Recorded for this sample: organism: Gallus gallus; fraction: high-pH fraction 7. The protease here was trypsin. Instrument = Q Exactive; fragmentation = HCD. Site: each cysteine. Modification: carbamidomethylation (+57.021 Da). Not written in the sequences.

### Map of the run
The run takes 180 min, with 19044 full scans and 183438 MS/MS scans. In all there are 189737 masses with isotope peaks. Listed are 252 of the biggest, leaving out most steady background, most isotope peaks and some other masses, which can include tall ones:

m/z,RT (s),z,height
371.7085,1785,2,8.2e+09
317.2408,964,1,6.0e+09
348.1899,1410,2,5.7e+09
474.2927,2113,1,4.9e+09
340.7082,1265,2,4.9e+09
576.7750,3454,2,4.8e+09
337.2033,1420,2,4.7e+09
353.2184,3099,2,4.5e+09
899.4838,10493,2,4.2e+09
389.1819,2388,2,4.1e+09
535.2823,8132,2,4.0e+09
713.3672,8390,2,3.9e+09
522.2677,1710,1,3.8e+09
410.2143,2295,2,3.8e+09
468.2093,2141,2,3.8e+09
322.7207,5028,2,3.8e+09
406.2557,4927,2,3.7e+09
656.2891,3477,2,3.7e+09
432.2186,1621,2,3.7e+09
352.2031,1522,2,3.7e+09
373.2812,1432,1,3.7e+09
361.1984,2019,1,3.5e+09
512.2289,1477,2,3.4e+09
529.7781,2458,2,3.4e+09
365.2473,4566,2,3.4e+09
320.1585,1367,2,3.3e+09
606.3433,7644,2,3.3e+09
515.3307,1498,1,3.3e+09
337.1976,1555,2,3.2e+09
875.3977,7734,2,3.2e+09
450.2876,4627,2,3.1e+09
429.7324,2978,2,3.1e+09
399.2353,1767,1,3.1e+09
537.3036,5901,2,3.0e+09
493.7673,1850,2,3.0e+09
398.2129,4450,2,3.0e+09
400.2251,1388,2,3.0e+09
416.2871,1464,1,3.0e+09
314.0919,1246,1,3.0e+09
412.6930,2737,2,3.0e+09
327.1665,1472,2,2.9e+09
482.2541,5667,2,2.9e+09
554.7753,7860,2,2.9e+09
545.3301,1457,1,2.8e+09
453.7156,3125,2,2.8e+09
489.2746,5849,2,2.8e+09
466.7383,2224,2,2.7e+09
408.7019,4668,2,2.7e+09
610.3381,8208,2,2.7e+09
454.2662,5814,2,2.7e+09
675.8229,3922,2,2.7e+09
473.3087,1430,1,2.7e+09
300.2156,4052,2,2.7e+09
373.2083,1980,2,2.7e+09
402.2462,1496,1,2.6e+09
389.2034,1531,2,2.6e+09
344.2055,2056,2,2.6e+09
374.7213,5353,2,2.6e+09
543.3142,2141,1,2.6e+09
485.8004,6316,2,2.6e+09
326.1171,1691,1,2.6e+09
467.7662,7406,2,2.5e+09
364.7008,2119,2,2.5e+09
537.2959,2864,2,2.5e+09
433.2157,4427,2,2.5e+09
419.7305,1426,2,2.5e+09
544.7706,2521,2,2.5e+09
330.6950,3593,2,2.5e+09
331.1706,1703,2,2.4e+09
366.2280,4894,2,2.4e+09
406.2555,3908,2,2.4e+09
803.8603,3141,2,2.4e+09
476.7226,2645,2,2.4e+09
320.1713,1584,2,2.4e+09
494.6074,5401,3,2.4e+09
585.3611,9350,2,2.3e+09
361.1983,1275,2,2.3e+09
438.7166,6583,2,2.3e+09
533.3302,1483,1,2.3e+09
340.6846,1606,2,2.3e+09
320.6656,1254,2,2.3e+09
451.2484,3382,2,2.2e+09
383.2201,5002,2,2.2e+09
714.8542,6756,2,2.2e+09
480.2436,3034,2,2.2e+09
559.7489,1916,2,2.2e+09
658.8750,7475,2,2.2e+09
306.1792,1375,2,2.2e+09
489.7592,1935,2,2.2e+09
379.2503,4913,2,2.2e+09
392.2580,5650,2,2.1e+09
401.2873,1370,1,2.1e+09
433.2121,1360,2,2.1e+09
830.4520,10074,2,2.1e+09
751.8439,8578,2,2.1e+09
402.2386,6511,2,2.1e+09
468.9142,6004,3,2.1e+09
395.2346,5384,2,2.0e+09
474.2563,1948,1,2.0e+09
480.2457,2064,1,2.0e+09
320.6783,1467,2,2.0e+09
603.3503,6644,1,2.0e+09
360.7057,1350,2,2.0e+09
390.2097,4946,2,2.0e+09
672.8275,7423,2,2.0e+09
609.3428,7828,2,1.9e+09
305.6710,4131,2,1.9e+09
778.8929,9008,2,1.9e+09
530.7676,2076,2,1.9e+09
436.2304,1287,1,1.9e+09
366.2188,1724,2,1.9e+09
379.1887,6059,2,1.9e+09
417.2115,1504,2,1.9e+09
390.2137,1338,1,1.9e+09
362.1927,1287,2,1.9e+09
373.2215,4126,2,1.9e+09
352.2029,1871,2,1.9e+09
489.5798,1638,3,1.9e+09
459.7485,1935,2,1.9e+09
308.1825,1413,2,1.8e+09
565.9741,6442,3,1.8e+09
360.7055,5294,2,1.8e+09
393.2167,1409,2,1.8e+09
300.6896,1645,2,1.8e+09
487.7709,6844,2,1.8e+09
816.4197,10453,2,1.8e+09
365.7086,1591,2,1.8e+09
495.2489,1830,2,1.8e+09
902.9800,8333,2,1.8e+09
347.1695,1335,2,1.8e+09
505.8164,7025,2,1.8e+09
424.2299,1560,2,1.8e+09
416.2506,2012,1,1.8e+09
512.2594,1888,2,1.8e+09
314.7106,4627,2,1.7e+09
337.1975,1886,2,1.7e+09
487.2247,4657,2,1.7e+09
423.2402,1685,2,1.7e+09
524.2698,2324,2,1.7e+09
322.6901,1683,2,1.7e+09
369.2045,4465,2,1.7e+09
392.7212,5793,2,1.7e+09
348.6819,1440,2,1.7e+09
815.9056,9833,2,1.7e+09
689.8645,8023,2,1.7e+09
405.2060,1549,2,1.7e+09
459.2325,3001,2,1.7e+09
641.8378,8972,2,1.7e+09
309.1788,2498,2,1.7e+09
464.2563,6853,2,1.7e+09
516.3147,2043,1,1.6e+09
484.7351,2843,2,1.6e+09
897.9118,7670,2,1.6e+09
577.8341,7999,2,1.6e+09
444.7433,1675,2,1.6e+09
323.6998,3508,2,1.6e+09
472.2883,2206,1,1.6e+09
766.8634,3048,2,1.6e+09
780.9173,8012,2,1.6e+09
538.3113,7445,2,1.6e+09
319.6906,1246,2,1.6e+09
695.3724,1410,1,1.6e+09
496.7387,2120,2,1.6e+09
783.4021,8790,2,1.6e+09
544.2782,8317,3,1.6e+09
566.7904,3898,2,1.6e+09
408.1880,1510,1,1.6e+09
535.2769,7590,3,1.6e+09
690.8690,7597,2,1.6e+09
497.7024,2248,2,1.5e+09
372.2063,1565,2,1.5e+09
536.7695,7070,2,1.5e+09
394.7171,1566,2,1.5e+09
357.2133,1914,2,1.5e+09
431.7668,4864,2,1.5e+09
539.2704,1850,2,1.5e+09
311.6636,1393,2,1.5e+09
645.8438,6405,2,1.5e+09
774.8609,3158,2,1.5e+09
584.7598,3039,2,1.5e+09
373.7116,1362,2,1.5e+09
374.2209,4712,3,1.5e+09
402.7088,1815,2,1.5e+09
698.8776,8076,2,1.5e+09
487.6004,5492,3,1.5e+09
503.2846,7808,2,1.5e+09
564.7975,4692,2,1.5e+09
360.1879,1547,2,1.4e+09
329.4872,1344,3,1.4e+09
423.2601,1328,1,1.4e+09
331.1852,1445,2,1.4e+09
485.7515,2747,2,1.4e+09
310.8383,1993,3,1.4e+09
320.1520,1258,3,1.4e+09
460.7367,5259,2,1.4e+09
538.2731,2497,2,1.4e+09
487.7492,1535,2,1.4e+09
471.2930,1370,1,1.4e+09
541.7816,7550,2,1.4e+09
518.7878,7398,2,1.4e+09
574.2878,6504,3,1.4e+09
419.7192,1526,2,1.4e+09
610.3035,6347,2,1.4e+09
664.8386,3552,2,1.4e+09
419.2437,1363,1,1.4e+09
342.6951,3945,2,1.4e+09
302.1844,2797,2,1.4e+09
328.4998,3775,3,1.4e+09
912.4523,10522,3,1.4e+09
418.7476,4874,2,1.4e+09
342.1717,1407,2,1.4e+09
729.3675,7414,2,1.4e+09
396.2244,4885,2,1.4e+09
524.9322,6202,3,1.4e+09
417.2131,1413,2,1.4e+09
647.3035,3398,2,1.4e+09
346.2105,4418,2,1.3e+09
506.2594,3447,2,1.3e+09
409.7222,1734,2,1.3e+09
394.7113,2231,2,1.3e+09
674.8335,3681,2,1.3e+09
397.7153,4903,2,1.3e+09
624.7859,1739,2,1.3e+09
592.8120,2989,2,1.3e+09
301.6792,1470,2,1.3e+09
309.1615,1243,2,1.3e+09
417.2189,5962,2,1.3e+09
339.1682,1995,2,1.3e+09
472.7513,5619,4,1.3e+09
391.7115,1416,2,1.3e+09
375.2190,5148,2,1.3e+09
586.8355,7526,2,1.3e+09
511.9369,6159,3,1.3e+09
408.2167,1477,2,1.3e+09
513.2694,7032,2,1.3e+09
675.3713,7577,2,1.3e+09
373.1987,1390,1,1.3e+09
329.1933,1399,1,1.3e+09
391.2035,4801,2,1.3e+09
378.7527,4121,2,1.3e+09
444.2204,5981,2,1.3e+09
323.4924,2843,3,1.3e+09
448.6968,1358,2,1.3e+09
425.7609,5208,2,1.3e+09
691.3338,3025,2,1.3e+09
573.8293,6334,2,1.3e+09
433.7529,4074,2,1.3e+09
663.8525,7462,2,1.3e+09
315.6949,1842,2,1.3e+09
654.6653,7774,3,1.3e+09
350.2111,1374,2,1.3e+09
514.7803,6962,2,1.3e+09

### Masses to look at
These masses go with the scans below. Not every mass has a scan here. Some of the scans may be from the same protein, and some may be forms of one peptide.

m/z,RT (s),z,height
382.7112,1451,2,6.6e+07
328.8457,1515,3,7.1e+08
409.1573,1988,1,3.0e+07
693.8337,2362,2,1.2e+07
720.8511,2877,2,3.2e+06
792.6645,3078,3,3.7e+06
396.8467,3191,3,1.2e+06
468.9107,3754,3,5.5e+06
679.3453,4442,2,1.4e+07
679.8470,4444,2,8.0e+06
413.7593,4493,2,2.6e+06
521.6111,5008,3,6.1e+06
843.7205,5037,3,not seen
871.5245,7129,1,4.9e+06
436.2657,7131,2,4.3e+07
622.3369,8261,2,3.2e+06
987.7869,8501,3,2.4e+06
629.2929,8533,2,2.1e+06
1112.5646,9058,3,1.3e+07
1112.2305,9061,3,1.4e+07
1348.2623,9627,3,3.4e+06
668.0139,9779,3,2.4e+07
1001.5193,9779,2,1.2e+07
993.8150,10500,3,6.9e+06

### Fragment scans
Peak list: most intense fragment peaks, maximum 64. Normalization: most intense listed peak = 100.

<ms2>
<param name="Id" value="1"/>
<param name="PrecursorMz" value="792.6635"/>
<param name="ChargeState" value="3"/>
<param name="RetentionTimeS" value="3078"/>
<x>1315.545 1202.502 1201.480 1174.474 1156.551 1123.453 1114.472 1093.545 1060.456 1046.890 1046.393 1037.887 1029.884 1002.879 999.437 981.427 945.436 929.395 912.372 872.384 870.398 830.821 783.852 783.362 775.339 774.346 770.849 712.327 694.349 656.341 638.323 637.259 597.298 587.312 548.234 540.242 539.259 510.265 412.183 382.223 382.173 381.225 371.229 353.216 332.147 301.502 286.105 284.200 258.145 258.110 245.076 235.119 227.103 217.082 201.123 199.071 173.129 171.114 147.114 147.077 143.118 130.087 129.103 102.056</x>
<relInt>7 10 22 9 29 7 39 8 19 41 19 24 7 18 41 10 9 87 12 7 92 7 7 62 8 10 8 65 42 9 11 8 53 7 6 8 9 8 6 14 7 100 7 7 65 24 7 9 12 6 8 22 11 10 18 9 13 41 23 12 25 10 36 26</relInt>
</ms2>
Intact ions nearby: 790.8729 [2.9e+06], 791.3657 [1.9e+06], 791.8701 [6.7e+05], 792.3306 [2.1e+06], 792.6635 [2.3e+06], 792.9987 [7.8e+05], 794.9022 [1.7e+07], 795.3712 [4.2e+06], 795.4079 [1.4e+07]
Fragment matches: 381.225 -> y3, 870.398 -> y8, 712.327 -> y6, 783.362 -> y7, 597.298 -> y5, 1046.890 -> y19^2 13C, 171.114 -> b2, 999.437 -> y9, 1114.472 -> y10, 129.103 -> y1-H2O, 102.056 -> imm. E, 143.118 -> a2, 1037.887 -> y19-NH3^2, 147.114 -> y1, 1201.480 -> y11, 235.119 -> internal PH, 1046.393 -> y19^2, 1060.456 -> b10, 201.123 -> internal IS, 1002.879 -> y18^2, 173.129 -> internal IS-CO, 258.145 -> internal GIS, 227.103 -> internal EP, 981.427 -> y9-H2O, 130.087 -> y1-NH3, 217.082 -> internal SE, 284.200 -> b3, 1174.474 -> b11, 199.071 -> internal SE-H2O, 245.076 -> internal DE, 510.265 -> y4, 353.216 -> b4-H2O, 371.229 -> b4, 1315.545 -> y12, 587.312 -> b6
Interpretation: IGISSEENDDNSDESADSEPHK as its M+1 isotope
Est. probability: 98%
Other candidates: none found
Source protein: PR domain zinc finger protein 15 (PRDM15, A0A8V0Y7A8)

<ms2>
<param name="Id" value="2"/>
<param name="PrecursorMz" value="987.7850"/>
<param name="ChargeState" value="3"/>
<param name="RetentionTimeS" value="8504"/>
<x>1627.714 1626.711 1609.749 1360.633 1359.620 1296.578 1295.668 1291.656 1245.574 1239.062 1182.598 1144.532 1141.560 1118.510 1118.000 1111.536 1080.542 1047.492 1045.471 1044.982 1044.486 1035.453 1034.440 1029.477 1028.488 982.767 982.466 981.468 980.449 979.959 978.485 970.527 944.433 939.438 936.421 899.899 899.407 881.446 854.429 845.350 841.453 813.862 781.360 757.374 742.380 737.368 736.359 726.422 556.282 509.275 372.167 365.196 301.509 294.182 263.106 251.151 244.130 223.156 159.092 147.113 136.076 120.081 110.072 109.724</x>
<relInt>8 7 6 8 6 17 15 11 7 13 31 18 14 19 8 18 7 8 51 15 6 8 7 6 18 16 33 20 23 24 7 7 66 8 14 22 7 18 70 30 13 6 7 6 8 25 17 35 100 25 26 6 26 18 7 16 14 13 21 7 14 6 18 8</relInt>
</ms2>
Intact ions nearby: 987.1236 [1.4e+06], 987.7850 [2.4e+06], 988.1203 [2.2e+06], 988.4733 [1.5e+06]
Fragment matches: 854.429 -> y8, 944.433 -> y16^2, 982.466 -> y9, 979.959 -> y17^2, 159.092 -> imm. W, 1118.510 -> y19^2 13C, 110.072 -> imm. H, 1111.536 -> y10, 1044.982 -> y18^2 13C, 1239.062 -> y21^2, 1118.000 -> y19^2, 1360.633 -> y12-NH3 13C, 1035.453 -> y18-H2O^2, 1044.486 -> y18^2, 120.081 -> imm. F, 1359.620 -> y12-NH3, 757.374 -> y7
Interpretation: PSWNNQFEAPWNNQHEQPPWGGGQR
Est. probability: 90%
Other candidates: none found
Source protein: Calcium homeostasis endoplasmic reticulum protein (CHERP, A0A8V1AEL1)

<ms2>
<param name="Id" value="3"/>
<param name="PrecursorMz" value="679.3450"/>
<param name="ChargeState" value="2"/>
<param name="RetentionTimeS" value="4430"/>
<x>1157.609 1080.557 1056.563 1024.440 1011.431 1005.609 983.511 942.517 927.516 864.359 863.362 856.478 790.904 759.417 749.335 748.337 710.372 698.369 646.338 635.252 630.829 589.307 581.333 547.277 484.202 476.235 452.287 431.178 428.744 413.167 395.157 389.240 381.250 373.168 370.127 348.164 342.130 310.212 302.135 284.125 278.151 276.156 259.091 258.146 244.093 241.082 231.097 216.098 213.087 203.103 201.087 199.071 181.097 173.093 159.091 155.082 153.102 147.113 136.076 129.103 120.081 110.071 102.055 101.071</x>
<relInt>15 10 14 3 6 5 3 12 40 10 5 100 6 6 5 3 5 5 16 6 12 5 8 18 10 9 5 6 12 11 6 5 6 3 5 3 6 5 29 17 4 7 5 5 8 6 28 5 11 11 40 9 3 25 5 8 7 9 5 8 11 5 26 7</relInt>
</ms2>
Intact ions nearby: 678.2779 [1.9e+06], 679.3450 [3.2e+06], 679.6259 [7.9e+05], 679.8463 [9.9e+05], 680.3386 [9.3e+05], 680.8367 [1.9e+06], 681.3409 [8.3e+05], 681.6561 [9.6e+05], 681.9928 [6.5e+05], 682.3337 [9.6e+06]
Fragment matches: 856.478 -> y8, 201.087 -> b2, 927.516 -> y9, 302.135 -> b3, 231.097 -> internal ET, 102.055 -> imm. E, 173.093 -> a2, 547.277 -> y5, 284.125 -> b3-H2O, 646.338 -> y6, 1157.609 -> y11, 1056.563 -> y10, 428.744 -> y8^2, 203.103 -> internal ET-CO, 413.167 -> b4-H2O, 213.087 -> internal ET-H2O, 484.202 -> b5-H2O, 147.113 -> y1, 476.235 -> y4, 581.333 -> internal PLVAAE, 129.103 -> y1-H2O, 276.156 -> y2, 431.178 -> b4, 241.082 -> internal EE-H2O, 759.417 -> y7, 381.250 -> internal APLV, 258.146 -> y2-H2O, 452.287 -> internal PLVAA, 259.091 -> internal EE, 310.212 -> internal PLV
Interpretation: AETEAPLVAAEEK
Est. probability: 99%
Other candidates: none found
Source protein: PR domain zinc finger protein 15 (PRDM15, A0A8V0Y7A8)

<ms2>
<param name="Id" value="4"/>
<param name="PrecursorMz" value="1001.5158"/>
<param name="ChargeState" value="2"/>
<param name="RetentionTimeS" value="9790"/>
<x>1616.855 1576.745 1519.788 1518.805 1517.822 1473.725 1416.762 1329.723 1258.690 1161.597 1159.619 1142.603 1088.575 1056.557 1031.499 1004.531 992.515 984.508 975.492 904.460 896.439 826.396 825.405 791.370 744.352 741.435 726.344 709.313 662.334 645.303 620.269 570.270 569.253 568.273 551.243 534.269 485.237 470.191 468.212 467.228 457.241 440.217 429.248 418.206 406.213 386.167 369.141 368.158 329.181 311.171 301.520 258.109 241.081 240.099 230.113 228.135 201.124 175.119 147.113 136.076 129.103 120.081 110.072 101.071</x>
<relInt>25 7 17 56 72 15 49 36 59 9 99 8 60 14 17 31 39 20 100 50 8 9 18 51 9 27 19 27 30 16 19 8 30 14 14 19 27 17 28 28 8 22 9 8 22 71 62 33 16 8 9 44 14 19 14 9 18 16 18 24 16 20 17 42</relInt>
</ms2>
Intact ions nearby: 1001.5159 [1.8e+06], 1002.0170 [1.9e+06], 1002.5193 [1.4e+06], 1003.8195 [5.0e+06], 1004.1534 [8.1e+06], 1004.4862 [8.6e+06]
Fragment matches: 975.492 -> y8, 1159.619 -> y10, 1517.822 -> y14, 386.167 -> b3, 369.141 -> b3-NH3, 1088.575 -> y9, 1258.690 -> y11, 791.370 -> y6, 904.460 -> y7, 1416.762 -> y13, 258.109 -> b2, 101.071 -> a1, 992.515 -> prec-H2O^2, 1329.723 -> y12, 368.158 -> b3-H2O, 569.253 -> b5-NH3, 662.334 -> y5, 468.212 -> b4-NH3, 467.228 -> b4-H2O, 485.237 -> b4, 1616.855 -> y15, 406.213 -> y3, 534.269 -> y4, 726.344 -> b7-H2O, 240.099 -> b2-H2O, 201.124 -> internal VT, 147.113 -> y1, 825.405 -> b8-H2O, 129.103 -> y1-H2O, 329.181 -> internal QVT, 645.303 -> y5-NH3, 568.273 -> b5-H2O, 241.081 -> b2-NH3, 230.113 -> a2, 744.352 -> b7, 826.396 -> b8-NH3, 228.135 -> internal QV, 457.241 -> a4, 311.171 -> internal QVT-H2O, 896.439 -> b9-H2O, 1142.603 -> y10-NH3
Interpretation: QEQVTSAVALAIEQQMQK
Est. probability: 99%
Other candidates: none found
Source protein: Calcium homeostasis endoplasmic reticulum protein (CHERP, A0A8V1AEL1)

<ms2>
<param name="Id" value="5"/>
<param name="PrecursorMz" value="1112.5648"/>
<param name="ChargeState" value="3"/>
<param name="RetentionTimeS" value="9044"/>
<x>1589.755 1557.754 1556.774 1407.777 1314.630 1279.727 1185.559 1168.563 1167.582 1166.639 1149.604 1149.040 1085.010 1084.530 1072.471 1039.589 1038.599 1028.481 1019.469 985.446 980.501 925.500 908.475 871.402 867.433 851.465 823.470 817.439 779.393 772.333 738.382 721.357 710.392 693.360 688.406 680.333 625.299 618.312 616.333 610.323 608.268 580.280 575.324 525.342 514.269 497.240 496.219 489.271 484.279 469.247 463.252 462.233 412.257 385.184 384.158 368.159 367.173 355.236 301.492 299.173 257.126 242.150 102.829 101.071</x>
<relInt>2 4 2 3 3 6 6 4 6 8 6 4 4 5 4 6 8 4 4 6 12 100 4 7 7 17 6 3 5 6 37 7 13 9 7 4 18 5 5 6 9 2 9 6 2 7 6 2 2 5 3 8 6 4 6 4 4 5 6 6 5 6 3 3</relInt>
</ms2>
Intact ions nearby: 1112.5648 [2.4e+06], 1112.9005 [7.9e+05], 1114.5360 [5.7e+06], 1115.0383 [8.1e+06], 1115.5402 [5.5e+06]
Fragment matches: 925.500 -> y8, 1166.639 -> y10, 1038.599 -> y9, 871.402 -> b7, 496.219 -> b4, 1149.604 -> y10-NH3, 985.446 -> b8, 1185.559 -> b10, 1279.727 -> y11, 772.333 -> b6, 355.236 -> internal IQI, 1084.530 -> b18^2, 618.312 -> y5, 908.475 -> y8-NH3, 367.173 -> b3, 385.184 -> internal QQQ, 1072.471 -> b9, 1019.469 -> b17-NH3^2, 1407.777 -> y12, 101.071 -> imm. Q, 463.252 -> y8^2, 489.271 -> y4
Interpretation: TQHEEFVNSLTQQQQQQIQIPPLENEVK as its M+2 isotope
Est. probability: 80%
Other candidates: none of these, probability 20%
Source protein: Calcium homeostasis endoplasmic reticulum protein (CHERP, A0A8V1AEL1), if the peptide is right

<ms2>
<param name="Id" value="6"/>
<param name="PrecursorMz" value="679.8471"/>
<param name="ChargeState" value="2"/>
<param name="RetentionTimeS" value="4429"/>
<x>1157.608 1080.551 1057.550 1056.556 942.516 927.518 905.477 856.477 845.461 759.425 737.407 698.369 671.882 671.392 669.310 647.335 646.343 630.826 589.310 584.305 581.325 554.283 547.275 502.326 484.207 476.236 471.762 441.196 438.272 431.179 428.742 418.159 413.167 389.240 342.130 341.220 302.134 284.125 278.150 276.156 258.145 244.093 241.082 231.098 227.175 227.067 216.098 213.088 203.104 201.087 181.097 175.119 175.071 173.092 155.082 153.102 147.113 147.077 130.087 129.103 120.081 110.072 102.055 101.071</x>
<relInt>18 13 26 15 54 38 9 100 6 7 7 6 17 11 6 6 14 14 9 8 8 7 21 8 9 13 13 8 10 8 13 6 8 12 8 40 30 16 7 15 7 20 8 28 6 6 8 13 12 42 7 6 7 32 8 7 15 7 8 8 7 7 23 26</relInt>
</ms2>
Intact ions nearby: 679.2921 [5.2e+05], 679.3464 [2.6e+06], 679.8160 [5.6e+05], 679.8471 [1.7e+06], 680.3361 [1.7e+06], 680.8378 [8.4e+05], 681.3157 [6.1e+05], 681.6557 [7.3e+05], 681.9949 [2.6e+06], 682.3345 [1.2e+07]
Fragment matches: 856.477 -> y8, 201.087 -> b2, 927.518 -> y9, 173.092 -> a2, 302.134 -> b3, 231.098 -> internal ET, 1057.550 -> y10 13C, 102.055 -> imm. E, 547.275 -> y5, 1157.608 -> y11, 284.125 -> b3-H2O, 276.156 -> y2, 147.113 -> y1, 1056.556 -> y10, 646.343 -> y6, 213.088 -> internal ET-H2O, 428.742 -> y8^2, 476.236 -> y4, 203.104 -> internal ET-CO, 484.207 -> b5-H2O, 413.167 -> b4-H2O, 431.179 -> b4, 129.103 -> y1-H2O, 130.087 -> y1-NH3, 258.145 -> y2-H2O, 759.425 -> y7
Interpretation: AETEAPLVAAEEK as its M+1 isotope
Est. probability: 99%
Other candidates: none found
Source protein: PR domain zinc finger protein 15 (PRDM15, A0A8V0Y7A8)

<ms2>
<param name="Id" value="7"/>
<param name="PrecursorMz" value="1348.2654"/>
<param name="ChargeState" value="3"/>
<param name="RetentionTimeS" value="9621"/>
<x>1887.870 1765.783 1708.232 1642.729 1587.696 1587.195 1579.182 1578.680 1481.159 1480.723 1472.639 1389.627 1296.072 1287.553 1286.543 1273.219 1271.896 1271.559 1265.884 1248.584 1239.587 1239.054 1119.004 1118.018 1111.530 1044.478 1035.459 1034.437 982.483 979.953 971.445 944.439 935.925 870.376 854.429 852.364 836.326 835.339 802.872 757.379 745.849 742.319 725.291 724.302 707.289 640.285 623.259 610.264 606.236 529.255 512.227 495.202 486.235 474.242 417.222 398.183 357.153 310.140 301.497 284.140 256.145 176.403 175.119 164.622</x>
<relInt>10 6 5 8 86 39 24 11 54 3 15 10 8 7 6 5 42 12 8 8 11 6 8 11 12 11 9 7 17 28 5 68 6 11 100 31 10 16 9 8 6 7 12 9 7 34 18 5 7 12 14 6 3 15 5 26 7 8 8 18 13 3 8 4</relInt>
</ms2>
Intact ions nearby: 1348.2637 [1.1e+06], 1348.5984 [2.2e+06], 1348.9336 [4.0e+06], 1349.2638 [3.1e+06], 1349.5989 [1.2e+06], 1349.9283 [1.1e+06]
Against scan 2, this peptide measures about 1081.44 Da heavier. The peaks in common include scan 2's y8, y9, y10, y16^2, y17^2, y18^2, y19^2 and y21^2.
Fragment matches: 854.429 -> y8, 1587.696 -> y14-NH3, 944.439 -> y16^2, 1481.159 -> y25^2, 1271.896 -> y32^3 13C, 1587.195 -> y27^2, 640.285 -> internal PWNNQ, 852.364 -> b7-H2O, 979.953 -> y17^2, 398.183 -> internal PWN, 1579.182 -> y27-NH3^2 13C, 284.140 -> internal PW, 982.483 -> y9, 1472.639 -> y25-NH3^2, 474.242 -> y5, 512.227 -> internal PWNN, 256.145 -> internal PW-CO, 1111.530 -> y10, 1271.559 -> y32^3, 725.291 -> b6-NH3, 1118.018 -> y19^2, 1044.478 -> y18^2, 870.376 -> b7, 1578.680 -> y27-NH3^2, 1887.870 -> y16, 1035.459 -> y18-H2O^2, 724.302 -> b6-H2O, 802.872 -> y14^2, 1296.072 -> y22^2, 310.140 -> b3-H2O, 175.119 -> y1, 757.379 -> y7, 1248.584 -> y11, 1642.729 -> y28-NH3^2, 357.153 -> internal NNQ, 742.319 -> b6, 1287.553 -> y22-NH3^2, 1239.054 -> y21^2, 935.925 -> y16-NH3^2, 745.849 -> y13^2, 417.222 -> y4, 610.264 -> b5-H2O, 1708.232 -> y29^2, 971.445 -> y17-NH3^2
Interpretation: ETPWNNQPDPSWNNQFEAPWNNQHEQPPWGGGQR
Est. probability: 99%
Other candidates: none found
Source protein: Calcium homeostasis endoplasmic reticulum protein (CHERP, A0A8V1AEL1)

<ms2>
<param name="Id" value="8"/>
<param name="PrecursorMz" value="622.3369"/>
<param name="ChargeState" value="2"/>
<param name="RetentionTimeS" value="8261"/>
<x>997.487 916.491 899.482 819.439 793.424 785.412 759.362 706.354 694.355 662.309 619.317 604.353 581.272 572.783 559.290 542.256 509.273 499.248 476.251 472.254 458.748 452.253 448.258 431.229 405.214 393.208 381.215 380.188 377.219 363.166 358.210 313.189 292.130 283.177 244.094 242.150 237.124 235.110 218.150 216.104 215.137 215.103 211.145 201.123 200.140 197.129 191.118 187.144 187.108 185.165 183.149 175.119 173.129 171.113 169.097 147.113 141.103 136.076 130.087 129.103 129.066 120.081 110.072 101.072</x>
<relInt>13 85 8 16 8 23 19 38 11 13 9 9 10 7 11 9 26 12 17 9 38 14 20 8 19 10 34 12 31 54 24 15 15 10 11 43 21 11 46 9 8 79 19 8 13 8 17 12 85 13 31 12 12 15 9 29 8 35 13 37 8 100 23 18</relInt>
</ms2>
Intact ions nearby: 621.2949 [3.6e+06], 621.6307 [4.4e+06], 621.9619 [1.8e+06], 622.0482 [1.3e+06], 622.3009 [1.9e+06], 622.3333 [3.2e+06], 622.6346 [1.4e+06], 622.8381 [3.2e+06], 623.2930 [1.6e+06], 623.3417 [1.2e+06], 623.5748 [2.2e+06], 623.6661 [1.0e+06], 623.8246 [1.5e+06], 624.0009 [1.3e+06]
Fragment matches: 120.081 -> imm. F, 187.108 -> a2, 916.491 -> y8, 215.103 -> b2, 706.354 -> y6, 458.748 -> y8^2, 129.103 -> y1-H2O, 147.113 -> y1, 358.210 -> y3, 819.439 -> y7, 130.087 -> y1-NH3, 559.290 -> internal PLSFN, 216.104 -> b2 13C, 472.254 -> y4, 619.317 -> y5
Interpretation: DVLPLSFNPNK
Est. probability: 99%
Other candidates: none found
Source protein: Zinc finger protein 217 (LOC107048990, A0A8V0YZL2)

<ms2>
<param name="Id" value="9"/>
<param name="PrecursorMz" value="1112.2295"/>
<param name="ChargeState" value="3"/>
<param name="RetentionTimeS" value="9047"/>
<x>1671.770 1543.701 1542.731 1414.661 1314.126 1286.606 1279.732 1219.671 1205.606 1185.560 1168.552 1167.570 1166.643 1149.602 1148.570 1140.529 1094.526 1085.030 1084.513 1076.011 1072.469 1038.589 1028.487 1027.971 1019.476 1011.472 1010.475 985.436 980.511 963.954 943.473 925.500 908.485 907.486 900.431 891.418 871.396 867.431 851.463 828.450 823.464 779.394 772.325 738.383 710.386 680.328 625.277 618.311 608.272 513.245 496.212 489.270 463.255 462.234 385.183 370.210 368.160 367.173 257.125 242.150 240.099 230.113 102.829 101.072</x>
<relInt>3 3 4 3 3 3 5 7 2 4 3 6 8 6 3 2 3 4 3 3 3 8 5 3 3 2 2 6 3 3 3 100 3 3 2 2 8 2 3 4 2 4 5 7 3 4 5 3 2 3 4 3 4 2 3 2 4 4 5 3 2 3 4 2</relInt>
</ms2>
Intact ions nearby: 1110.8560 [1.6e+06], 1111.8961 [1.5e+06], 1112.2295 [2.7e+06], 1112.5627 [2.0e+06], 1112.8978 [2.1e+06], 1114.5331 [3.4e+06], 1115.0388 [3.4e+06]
Fragment matches: 925.500 -> y8, 871.396 -> b7, 1166.643 -> y10, 1038.589 -> y9, 985.436 -> b8, 1149.602 -> y10-NH3, 772.325 -> b6, 257.125 -> internal QQ, 1279.732 -> y11, 828.450 -> y7, 463.255 -> y8^2, 1542.731 -> b13, 1185.560 -> b10, 496.212 -> b4, 680.328 -> internal PPLENE, 367.173 -> b3, 1084.513 -> b18^2, 1019.476 -> b17-NH3^2, 1072.469 -> b9, 1076.011 -> b18-NH3^2, 242.150 -> internal QI, 908.485 -> y8-NH3, 618.311 -> y5, 1027.971 -> b17^2, 385.183 -> internal QQQ, 489.270 -> y4, 1286.606 -> b11, 963.954 -> b16^2, 513.245 -> internal QQQQ, 1148.570 -> b19^2, 907.486 -> y8-H2O, 1414.661 -> b12, 230.113 -> b2, 240.099 -> b4-NH3^2, 370.210 -> internal QQI, 823.464 -> y14-H2O^2, 891.418 -> b15-NH3^2, 101.072 -> imm. Q
Interpretation: TQHEEFVNSLTQQQQQQIQIPPLENEVK as its M+1 isotope
Est. probability: 95%
Other candidates: none found
Source protein: Calcium homeostasis endoplasmic reticulum protein (CHERP, A0A8V1AEL1)

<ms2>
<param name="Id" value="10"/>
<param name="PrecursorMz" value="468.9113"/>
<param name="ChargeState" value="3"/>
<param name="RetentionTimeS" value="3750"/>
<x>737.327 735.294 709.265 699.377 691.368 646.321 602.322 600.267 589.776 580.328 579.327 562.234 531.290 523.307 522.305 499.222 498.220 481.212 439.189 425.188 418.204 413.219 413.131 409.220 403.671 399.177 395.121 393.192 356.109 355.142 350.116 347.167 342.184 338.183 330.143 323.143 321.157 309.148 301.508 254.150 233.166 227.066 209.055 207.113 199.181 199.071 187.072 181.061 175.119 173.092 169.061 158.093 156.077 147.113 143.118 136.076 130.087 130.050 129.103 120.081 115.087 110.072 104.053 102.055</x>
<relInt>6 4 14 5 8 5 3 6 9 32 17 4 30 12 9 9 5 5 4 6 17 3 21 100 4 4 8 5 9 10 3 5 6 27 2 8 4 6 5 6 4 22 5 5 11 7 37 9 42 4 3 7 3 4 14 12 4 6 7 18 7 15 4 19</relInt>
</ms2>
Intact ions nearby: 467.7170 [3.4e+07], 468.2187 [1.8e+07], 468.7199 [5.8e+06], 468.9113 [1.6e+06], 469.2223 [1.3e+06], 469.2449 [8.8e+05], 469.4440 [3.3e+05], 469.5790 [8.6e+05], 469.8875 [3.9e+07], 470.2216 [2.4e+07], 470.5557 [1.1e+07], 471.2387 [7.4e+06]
Fragment matches: 175.119 -> y1, 110.072 -> imm. H, 199.181 -> a2, 589.776 -> y9^2, 158.093 -> y1-NH3, 737.327 -> y5, 600.267 -> y4, 646.321 -> y10^2
Interpretation: LINDVLHHCQR
Est. probability: 70%
Other candidates: none of these, probability 30%
Source protein: Calcium homeostasis endoplasmic reticulum protein (CHERP, A0A8V1AEL1), if the peptide is right

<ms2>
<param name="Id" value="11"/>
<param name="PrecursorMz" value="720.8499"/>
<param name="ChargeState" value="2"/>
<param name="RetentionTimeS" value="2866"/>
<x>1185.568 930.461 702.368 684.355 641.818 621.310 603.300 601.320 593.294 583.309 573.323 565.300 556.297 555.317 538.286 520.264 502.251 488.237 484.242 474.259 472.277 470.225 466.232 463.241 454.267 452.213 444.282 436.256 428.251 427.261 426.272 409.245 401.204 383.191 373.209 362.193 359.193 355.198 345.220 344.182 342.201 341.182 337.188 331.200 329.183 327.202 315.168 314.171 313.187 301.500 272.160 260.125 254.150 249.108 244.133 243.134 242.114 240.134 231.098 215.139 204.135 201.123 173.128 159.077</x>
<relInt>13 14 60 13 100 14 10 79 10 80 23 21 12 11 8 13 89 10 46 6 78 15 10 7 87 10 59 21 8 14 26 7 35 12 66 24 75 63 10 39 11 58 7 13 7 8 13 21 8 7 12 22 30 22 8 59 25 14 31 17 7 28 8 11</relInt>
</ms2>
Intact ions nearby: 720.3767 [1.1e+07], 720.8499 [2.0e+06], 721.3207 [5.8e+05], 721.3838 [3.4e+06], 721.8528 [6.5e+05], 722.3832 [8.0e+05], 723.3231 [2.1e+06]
Fragment matches: 641.818 -> y13^2, 930.461 -> y9, 1185.568 -> y12, 159.077 -> b2, 593.294 -> y12^2, 204.135 -> y2
Interpretation: SAPPSAPVTQADDGK
Est. probability: 35%
Other candidates: none of these, probability 65%
Source protein: Calcium homeostasis endoplasmic reticulum protein (CHERP, A0A8V1AEL1), if the peptide is right

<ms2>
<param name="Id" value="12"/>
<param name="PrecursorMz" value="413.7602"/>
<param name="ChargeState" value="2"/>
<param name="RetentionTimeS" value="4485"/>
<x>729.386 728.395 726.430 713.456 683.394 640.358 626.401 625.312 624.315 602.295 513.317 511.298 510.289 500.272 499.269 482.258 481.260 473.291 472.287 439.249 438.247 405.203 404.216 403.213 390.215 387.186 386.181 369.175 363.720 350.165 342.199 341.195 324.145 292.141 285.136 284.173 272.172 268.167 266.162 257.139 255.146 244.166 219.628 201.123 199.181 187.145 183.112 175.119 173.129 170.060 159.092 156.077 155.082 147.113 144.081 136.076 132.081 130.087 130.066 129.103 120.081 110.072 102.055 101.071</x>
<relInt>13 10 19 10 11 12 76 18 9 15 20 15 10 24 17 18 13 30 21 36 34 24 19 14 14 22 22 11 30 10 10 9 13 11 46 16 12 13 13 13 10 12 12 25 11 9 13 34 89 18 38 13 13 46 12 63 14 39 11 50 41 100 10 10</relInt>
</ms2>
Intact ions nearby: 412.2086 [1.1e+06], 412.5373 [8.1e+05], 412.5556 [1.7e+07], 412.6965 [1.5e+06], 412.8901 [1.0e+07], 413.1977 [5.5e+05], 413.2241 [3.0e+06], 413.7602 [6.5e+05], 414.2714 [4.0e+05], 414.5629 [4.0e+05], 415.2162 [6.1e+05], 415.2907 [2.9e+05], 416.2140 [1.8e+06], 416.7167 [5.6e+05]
Fragment matches: 173.129 -> a2, 626.401 -> y5, 175.119 -> y1, 201.123 -> b2, 513.317 -> y4, 183.112 -> b2-H2O, 272.172 -> y2, 101.071 -> imm. Q, 255.146 -> y2-NH3
Interpretation: TVIQLPR
Est. probability: 50%
Other candidates: LSLQIPR, probability 5%; none of these, probability 45%
Another sequence also explains some of the peaks.
Source protein: Phosphatidylinositol 3,4,5-trisphosphate 5-phosphatase 2B (inppl1b, Q2I6J0, Danio rerio), if the peptide is right
Probably co-isolated: HFTILDAPGHK (3+), giving 147.113 -> y1, 284.173 -> y2, 285.136 -> b2, 341.195 -> y3, 386.181 -> b3, 438.247 -> y4, 499.269 -> b4, 624.315 -> y6

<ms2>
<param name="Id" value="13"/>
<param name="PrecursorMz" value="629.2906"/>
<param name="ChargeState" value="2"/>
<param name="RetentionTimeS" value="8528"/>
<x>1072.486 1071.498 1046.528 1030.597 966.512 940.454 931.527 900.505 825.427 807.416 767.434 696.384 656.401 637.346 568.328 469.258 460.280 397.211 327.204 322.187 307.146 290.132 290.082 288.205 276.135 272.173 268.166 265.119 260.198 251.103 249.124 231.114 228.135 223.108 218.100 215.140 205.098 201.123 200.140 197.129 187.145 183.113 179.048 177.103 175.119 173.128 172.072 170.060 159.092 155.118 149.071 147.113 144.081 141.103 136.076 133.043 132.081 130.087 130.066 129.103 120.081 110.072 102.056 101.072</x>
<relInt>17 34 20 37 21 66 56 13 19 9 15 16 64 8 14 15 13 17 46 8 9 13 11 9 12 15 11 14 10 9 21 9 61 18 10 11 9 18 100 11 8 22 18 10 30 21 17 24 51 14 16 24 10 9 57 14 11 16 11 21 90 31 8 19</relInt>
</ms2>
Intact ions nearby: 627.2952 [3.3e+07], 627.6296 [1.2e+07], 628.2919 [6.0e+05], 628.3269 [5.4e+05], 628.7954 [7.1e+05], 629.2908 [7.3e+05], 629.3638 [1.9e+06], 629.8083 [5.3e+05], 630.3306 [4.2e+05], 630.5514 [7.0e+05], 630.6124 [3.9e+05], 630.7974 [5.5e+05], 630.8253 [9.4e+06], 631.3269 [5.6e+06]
Fragment matches: 120.081 -> imm. F, 940.454 -> y7, 159.092 -> imm. W, 1071.498 -> y8, 175.119 -> y1, 825.427 -> y6, 101.072 -> imm. Q, 696.384 -> y5, 469.258 -> y3, 568.328 -> y4, 290.132 -> a2, 807.416 -> y6-H2O, 322.187 -> y2, 102.056 -> imm. E
Interpretation: WMDEQVFFR
Est. probability: 99%
Other candidates: none found
Source protein: FAST kinase domains 3 (FASTKD3, A0A8V0X105)

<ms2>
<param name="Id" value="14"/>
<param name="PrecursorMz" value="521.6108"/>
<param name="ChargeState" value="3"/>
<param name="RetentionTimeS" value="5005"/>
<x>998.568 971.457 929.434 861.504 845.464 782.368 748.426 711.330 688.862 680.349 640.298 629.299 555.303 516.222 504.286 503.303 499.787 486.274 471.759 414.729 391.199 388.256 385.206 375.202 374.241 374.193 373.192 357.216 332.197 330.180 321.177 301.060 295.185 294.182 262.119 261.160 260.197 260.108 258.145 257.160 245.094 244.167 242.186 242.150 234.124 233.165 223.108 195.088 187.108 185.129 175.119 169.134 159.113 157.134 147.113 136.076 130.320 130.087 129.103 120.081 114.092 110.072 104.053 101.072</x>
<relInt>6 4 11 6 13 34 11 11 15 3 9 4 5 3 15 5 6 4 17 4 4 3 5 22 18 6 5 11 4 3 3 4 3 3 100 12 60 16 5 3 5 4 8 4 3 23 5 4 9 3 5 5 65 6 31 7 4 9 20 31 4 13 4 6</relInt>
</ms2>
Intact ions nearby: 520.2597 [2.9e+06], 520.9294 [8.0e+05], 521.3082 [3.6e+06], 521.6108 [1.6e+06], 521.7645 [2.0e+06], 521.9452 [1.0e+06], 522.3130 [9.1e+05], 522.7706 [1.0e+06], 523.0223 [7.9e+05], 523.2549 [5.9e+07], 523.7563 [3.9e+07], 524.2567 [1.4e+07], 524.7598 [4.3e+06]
Fragment matches: 159.113 -> a2, 147.113 -> y1, 129.103 -> y1-H2O, 688.862 -> y12^2, 110.072 -> imm. H, 748.426 -> y7, 130.087 -> y1-NH3, 187.108 -> b2, 136.076 -> imm. Y, 101.072 -> imm. Q, 861.504 -> y8, 998.568 -> y9, 499.787 -> y9^2, 258.145 -> y2-NH3, 555.303 -> y10-NH3^2, 244.167 -> y4^2, 971.457 -> b9-H2O, 516.222 -> internal SYQH, 257.160 -> y2-H2O, 388.256 -> y3, 680.349 -> y12-NH3^2
Interpretation: SVSYQHLSSSVLQK
Est. probability: 99%
Other candidates: none found
Source protein: Zinc finger protein 217 (LOC107048990, A0A8V0YZL2)
Probably co-isolated: IFAAGFDSSK (2+), giving 261.160 -> b2, 321.177 -> y3, 332.197 -> b3, 640.298 -> y6, 711.330 -> y7, 782.368 -> y8, 929.434 -> y9

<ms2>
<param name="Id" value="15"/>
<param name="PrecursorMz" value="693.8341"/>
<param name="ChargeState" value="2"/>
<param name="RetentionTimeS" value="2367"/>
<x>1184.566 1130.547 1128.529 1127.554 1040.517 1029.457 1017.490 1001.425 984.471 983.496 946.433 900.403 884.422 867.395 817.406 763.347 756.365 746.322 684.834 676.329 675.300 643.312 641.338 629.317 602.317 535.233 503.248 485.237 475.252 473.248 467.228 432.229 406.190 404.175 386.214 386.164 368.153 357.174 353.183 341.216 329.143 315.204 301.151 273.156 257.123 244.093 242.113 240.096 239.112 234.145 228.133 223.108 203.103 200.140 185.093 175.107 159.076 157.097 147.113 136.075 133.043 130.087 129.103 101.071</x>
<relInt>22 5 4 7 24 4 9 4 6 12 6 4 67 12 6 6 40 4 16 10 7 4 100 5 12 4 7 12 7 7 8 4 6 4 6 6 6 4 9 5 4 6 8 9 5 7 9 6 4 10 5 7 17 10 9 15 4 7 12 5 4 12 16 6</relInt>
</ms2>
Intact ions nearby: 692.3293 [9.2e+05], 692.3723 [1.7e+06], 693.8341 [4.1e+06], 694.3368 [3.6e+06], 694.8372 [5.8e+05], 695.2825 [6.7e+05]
Fragment matches: 641.338 -> y7, 884.422 -> y9, 756.365 -> y8, 1040.517 -> y11, 1184.566 -> y13, 203.103 -> b2, 684.834 -> prec-H2O^2, 129.103 -> internal GV-CO, 175.107 -> a2, 867.395 -> y9-NH3, 485.237 -> b6-H2O, 983.496 -> y10, 200.140 -> internal VQ-CO, 242.113 -> b3-H2O, 185.093 -> b2-H2O, 467.228 -> internal PASGGP, 301.151 -> internal GSGV, 1127.554 -> y12, 473.248 -> y5, 244.093 -> internal QD, 475.252 -> a6, 503.248 -> b6, 157.097 -> internal GV, 386.164 -> b5-H2O, 101.071 -> imm. Q, 386.214 -> y4, 228.133 -> internal VQ, 159.076 -> internal TG, 329.143 -> b4-H2O, 404.175 -> b5, 643.312 -> y14^2
Interpretation: TTGSGVQDPASGGPR
Est. probability: 99%
Other candidates: none found
Source protein: Calcium homeostasis endoplasmic reticulum protein (CHERP, A0A8V1AEL1)

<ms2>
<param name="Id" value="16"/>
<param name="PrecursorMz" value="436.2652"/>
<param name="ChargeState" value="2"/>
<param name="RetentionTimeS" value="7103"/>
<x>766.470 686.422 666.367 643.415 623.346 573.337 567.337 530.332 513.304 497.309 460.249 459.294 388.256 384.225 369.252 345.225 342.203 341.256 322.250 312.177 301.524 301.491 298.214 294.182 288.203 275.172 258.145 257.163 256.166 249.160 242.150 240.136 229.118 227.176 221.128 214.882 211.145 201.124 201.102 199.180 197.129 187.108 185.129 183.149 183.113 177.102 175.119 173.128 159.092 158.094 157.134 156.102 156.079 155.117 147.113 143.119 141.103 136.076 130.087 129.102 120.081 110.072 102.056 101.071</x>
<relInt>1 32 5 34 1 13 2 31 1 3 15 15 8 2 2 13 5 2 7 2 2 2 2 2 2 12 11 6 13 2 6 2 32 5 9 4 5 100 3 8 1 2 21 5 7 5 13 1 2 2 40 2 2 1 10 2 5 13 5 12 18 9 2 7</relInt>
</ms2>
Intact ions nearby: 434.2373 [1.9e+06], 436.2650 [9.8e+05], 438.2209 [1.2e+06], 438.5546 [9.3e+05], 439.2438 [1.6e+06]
Fragment matches: 201.124 -> a2, 157.134 -> internal LA-CO, 643.415 -> y6, 229.118 -> b2, 530.332 -> y5, 185.129 -> internal LA, 459.294 -> y4, 256.166 -> internal LAA, 275.172 -> y2, 129.102 -> y1-H2O, 258.145 -> y2-NH3, 147.113 -> y1, 199.180 -> internal LL-CO, 388.256 -> y3, 101.071 -> imm. Q, 242.150 -> internal LQ, 257.163 -> y2-H2O, 227.176 -> internal LL, 130.087 -> y1-NH3, 342.203 -> b3, 298.214 -> internal LLA, 384.225 -> internal AALQ, 369.252 -> internal LLAA, 513.304 -> y5-NH3
Interpretation: DLLAALQK
Est. probability: 99%
Other candidates: none found
Source protein: Calcium homeostasis endoplasmic reticulum protein (CHERP, A0A8V1AEL1)

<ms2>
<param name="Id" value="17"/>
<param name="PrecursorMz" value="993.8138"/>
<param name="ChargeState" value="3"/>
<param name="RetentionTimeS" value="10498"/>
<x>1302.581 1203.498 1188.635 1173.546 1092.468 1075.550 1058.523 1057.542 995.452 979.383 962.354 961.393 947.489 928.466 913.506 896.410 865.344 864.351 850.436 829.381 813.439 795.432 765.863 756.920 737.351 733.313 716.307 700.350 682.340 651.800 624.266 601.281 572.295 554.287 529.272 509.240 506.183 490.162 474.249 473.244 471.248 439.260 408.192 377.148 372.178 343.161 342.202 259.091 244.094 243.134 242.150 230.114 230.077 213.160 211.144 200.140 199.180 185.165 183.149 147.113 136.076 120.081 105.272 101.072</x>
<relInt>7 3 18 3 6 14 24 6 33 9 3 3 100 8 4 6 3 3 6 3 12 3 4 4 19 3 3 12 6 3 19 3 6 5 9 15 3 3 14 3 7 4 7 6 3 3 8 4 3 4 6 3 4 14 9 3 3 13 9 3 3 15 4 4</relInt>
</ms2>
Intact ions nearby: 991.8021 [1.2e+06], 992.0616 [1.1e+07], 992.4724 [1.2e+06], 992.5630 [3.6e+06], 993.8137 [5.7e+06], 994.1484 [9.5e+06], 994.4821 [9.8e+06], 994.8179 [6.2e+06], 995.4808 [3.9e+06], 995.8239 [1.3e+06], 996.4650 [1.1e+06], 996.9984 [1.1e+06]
Fragment matches: 947.489 -> y8, 1058.523 -> y9-NH3, 624.266 -> y5, 737.351 -> y6, 1188.635 -> y10, 120.081 -> imm. F, 509.240 -> y4, 1075.550 -> y9, 213.160 -> b2, 474.249 -> y8^2, 185.165 -> a2, 700.350 -> b6, 813.439 -> b7, 183.149 -> internal PI-CO, 529.272 -> y9-H2O^2, 211.144 -> internal PI, 928.466 -> b8, 342.202 -> b3, 1302.581 -> b11, 408.192 -> y3, 471.248 -> b4, 242.150 -> internal QL, 572.295 -> b5, 850.436 -> y7, 682.340 -> b6-H2O, 377.148 -> internal FDN, 1057.542 -> y9-H2O, 554.287 -> b5-H2O, 101.072 -> imm. Q, 439.260 -> internal PIID, 259.091 -> internal EE, 243.134 -> internal LE, 230.077 -> internal DN, 343.161 -> internal DNL, 244.094 -> internal NE, 372.178 -> internal LEE, 1173.546 -> b10, 795.432 -> b7-H2O, 230.114 -> internal TQ, 147.113 -> y1, 490.162 -> internal DMNE
Interpretation: VLEETQLDMNEFDNLLQPIIDTCTK
Est. probability: 99%
Other candidates: none found
Source protein: Calcium homeostasis endoplasmic reticulum protein (CHERP, A0A8V1AEL1)

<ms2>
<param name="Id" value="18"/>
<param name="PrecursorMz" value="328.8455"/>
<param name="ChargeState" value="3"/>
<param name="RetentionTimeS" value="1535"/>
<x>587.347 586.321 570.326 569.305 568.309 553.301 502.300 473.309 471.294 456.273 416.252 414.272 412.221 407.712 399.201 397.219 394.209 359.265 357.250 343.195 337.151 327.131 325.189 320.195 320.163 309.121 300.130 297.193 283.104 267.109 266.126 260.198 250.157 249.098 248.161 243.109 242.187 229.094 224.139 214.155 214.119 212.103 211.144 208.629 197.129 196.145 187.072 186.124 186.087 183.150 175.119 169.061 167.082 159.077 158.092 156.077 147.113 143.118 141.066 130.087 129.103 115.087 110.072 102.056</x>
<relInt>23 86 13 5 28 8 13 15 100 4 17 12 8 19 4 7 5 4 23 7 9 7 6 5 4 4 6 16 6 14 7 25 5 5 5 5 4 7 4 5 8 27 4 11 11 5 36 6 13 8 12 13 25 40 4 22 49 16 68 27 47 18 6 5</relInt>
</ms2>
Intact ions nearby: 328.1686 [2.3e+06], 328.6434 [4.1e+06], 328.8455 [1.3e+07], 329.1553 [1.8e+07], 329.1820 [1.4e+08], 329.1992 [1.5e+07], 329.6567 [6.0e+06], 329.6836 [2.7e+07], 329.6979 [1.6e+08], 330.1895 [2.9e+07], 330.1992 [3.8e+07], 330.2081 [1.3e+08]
Fragment matches: none
Interpretation: unknown

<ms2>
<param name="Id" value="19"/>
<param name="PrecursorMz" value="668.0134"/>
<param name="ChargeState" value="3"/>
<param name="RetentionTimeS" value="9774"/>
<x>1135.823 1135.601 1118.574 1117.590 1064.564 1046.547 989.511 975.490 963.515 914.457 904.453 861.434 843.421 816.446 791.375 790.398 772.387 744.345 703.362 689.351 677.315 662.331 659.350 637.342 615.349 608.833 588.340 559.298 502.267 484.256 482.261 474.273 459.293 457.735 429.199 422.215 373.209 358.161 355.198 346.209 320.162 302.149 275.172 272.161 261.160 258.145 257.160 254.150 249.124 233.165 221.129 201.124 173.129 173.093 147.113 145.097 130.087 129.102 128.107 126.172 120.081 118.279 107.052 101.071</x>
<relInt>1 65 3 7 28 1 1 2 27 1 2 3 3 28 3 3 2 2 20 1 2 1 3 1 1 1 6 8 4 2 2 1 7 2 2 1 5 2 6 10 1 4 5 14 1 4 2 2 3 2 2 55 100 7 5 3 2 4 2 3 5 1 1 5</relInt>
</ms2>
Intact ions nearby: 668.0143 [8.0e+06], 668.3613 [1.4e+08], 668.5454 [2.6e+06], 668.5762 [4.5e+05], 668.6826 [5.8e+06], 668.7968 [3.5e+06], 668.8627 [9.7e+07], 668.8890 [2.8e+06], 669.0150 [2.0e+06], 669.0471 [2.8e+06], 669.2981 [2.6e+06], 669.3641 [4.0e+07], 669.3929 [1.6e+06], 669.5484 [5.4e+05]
Same neutral mass as scan 4, in a different charge state and at about the same time. Recurring here: scan 4's b7, y1, y5, y6, y7 and y8.
Fragment matches: 275.172 -> y2, 147.113 -> y1, 101.071 -> a1, 129.102 -> y1-H2O, 258.145 -> y2-NH3, 843.421 -> b8, 791.375 -> y6, 904.453 -> y7, 975.490 -> y8, 257.160 -> y2-H2O, 130.087 -> y1-NH3, 744.345 -> b7, 914.457 -> b9, 662.331 -> y5
Interpretation: QEQVTSAVALAIEQQMQK
Est. probability: 90%
Other candidates: none found
Source protein: Calcium homeostasis endoplasmic reticulum protein (CHERP, A0A8V1AEL1)
Probably co-isolated: TVATFLDELAQK (2+), giving 201.124 -> b2, 272.161 -> b3, 346.209 -> y3, 373.209 -> b4, 459.293 -> y4, 703.362 -> y6, 816.446 -> y7, 963.515 -> y8, 1064.564 -> y9, 1135.601 -> y10

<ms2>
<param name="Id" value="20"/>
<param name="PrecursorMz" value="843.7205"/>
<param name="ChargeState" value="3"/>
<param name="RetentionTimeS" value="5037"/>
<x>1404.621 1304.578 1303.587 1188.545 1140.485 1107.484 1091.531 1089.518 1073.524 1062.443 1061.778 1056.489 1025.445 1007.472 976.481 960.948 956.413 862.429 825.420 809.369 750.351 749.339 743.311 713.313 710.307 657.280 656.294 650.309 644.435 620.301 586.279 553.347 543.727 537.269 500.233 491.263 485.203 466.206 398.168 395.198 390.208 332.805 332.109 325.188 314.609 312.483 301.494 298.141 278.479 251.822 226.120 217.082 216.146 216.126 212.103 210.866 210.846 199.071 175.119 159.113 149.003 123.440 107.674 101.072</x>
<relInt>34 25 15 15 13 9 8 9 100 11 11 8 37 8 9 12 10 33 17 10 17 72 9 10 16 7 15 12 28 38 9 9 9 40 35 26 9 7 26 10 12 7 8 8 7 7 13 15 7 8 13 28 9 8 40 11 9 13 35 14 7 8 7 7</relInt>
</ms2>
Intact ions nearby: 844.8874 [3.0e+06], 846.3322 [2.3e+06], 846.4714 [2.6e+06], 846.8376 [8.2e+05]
Fragment matches: 1073.524 -> y9, 749.339 -> y6, 537.269 -> y9^2, 212.103 -> internal PN, 620.301 -> y5, 1025.445 -> b10, 175.119 -> y1, 1404.621 -> y12, 862.429 -> y7, 217.082 -> b2, 398.168 -> internal PNGE, 491.263 -> y4, 1303.587 -> y11, 298.141 -> b3-H2O, 1188.545 -> y10, 656.294 -> internal PQVTDD, 199.071 -> b2-H2O, 226.120 -> internal PQ, 390.208 -> y3, 713.313 -> b7, 395.198 -> b4-H2O, 976.481 -> y8, 1107.484 -> b11-NH3, 485.203 -> internal PNGES, 1056.489 -> y9-NH3, 325.188 -> internal PQV, 332.109 -> internal TDD, 101.072 -> imm. Q
Interpretation: ESVPNGESPQVTDDPNLEETSQR as its M+1 isotope
Est. probability: 98%
Other candidates: none found
Source protein: Zinc finger protein 217 (LOC107048990, A0A8V0YZL2)

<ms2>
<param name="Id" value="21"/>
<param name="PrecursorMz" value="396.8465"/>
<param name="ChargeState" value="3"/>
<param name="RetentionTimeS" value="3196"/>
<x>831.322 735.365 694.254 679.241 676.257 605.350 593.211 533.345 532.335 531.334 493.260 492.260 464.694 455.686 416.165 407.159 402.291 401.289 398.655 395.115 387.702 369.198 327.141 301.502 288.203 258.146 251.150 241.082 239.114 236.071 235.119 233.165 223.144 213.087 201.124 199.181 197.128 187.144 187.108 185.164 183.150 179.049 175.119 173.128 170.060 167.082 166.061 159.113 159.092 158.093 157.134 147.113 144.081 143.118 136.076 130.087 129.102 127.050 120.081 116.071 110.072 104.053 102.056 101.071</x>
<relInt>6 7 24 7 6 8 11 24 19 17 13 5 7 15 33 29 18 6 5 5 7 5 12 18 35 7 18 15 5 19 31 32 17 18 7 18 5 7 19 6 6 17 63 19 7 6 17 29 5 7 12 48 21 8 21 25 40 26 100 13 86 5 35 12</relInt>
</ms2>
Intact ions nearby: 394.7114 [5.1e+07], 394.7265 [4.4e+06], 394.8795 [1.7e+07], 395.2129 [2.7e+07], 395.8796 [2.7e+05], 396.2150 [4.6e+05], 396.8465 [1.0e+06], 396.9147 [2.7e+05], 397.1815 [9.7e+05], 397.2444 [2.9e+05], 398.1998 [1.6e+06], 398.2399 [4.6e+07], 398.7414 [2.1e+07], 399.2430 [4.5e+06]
Fragment matches: 120.081 -> imm. F, 110.072 -> imm. H, 416.165 -> y7^2, 233.165 -> a2, 407.159 -> y7-H2O^2, 136.076 -> imm. Y, 236.071 -> y2, 179.049 -> y1, 455.686 -> y8-H2O^2, 593.211 -> y5, 464.694 -> y8^2, 831.322 -> y7, 676.257 -> y6-H2O
Interpretation: IFPHTYGHGC
Est. probability: 99%
Other candidates: none found
Source protein: FAST kinase domains 3 (FASTKD3, A0A8V0X105)

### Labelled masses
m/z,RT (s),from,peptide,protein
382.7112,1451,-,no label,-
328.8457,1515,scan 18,no label,-
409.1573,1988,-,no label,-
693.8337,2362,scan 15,TTGSGVQDPASGGPR,CHERP
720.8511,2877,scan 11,SAPPSAPVTQADDGK (only a guess),"CHERP, if the peptide is right"
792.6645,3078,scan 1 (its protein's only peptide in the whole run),IGISSEENDDNSDESADSEPHK as its M+1 isotope,PRDM15 (rests on one peptide)
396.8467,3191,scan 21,IFPHTYGHGC,FASTKD3
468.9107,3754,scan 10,LINDVLHHCQR (uncertain),"CHERP, if the peptide is right"
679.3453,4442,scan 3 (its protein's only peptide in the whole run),AETEAPLVAAEEK,PRDM15 (rests on one peptide)
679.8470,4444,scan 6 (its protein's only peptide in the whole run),AETEAPLVAAEEK as its M+1 isotope,PRDM15 (rests on one peptide)
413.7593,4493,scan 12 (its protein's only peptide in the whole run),TVIQLPR (uncertain),"inppl1b, if the peptide is right (rests on one peptide)"
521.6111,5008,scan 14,SVSYQHLSSSVLQK,Zinc finger protein 217 (A0A8V0YZL2)
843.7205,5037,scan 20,ESVPNGESPQVTDDPNLEETSQR as its M+1 isotope,Zinc finger protein 217 (A0A8V0YZL2)
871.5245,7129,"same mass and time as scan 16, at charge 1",DLLAALQK,CHERP
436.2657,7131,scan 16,DLLAALQK,CHERP
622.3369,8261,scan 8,DVLPLSFNPNK,Zinc finger protein 217 (A0A8V0YZL2)
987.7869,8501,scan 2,PSWNNQFEAPWNNQHEQPPWGGGQR,CHERP
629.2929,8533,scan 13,WMDEQVFFR,FASTKD3
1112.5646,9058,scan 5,TQHEEFVNSLTQQQQQQIQIPPLENEVK as its M+2 isotope (uncertain),"CHERP, if the peptide is right"
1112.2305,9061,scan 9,TQHEEFVNSLTQQQQQQIQIPPLENEVK as its M+1 isotope,CHERP
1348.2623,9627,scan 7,ETPWNNQPDPSWNNQFEAPWNNQHEQPPWGGGQR,CHERP
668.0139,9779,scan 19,QEQVTSAVALAIEQQMQK,CHERP
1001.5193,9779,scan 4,QEQVTSAVALAIEQQMQK,CHERP
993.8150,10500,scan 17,VLEETQLDMNEFDNLLQPIIDTCTK,CHERP

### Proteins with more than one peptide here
- Scans 1, 3 and 6: 2 peptides of PR domain zinc finger protein 15 (PRDM15, A0A8V0Y7A8). These scans cover residues 315-327 and 646-667 of its 1182 residues.
- Scans 2, 4, 7, 9, 15, 16, 17 and 19: 7 peptides of Calcium homeostasis endoplasmic reticulum protein (CHERP, A0A8V1AEL1). These scans cover residues 127-169, 231-238, 318-345, 386-400 and 458-491 of its 909 residues. Scans 5, 10 and 11 may belong here too.
- Scans 8, 14 and 20: 3 peptides of Zinc finger protein 217 (LOC107048990, A0A8V0YZL2). These scans cover residues 234-256, 786-796 and 1043-1056 of its 1075 residues.
- Scans 13 and 21: 2 peptides of FAST kinase domains 3 (FASTKD3, A0A8V0X105). These scans cover residues 95-103 and 662-671 of its 671 residues.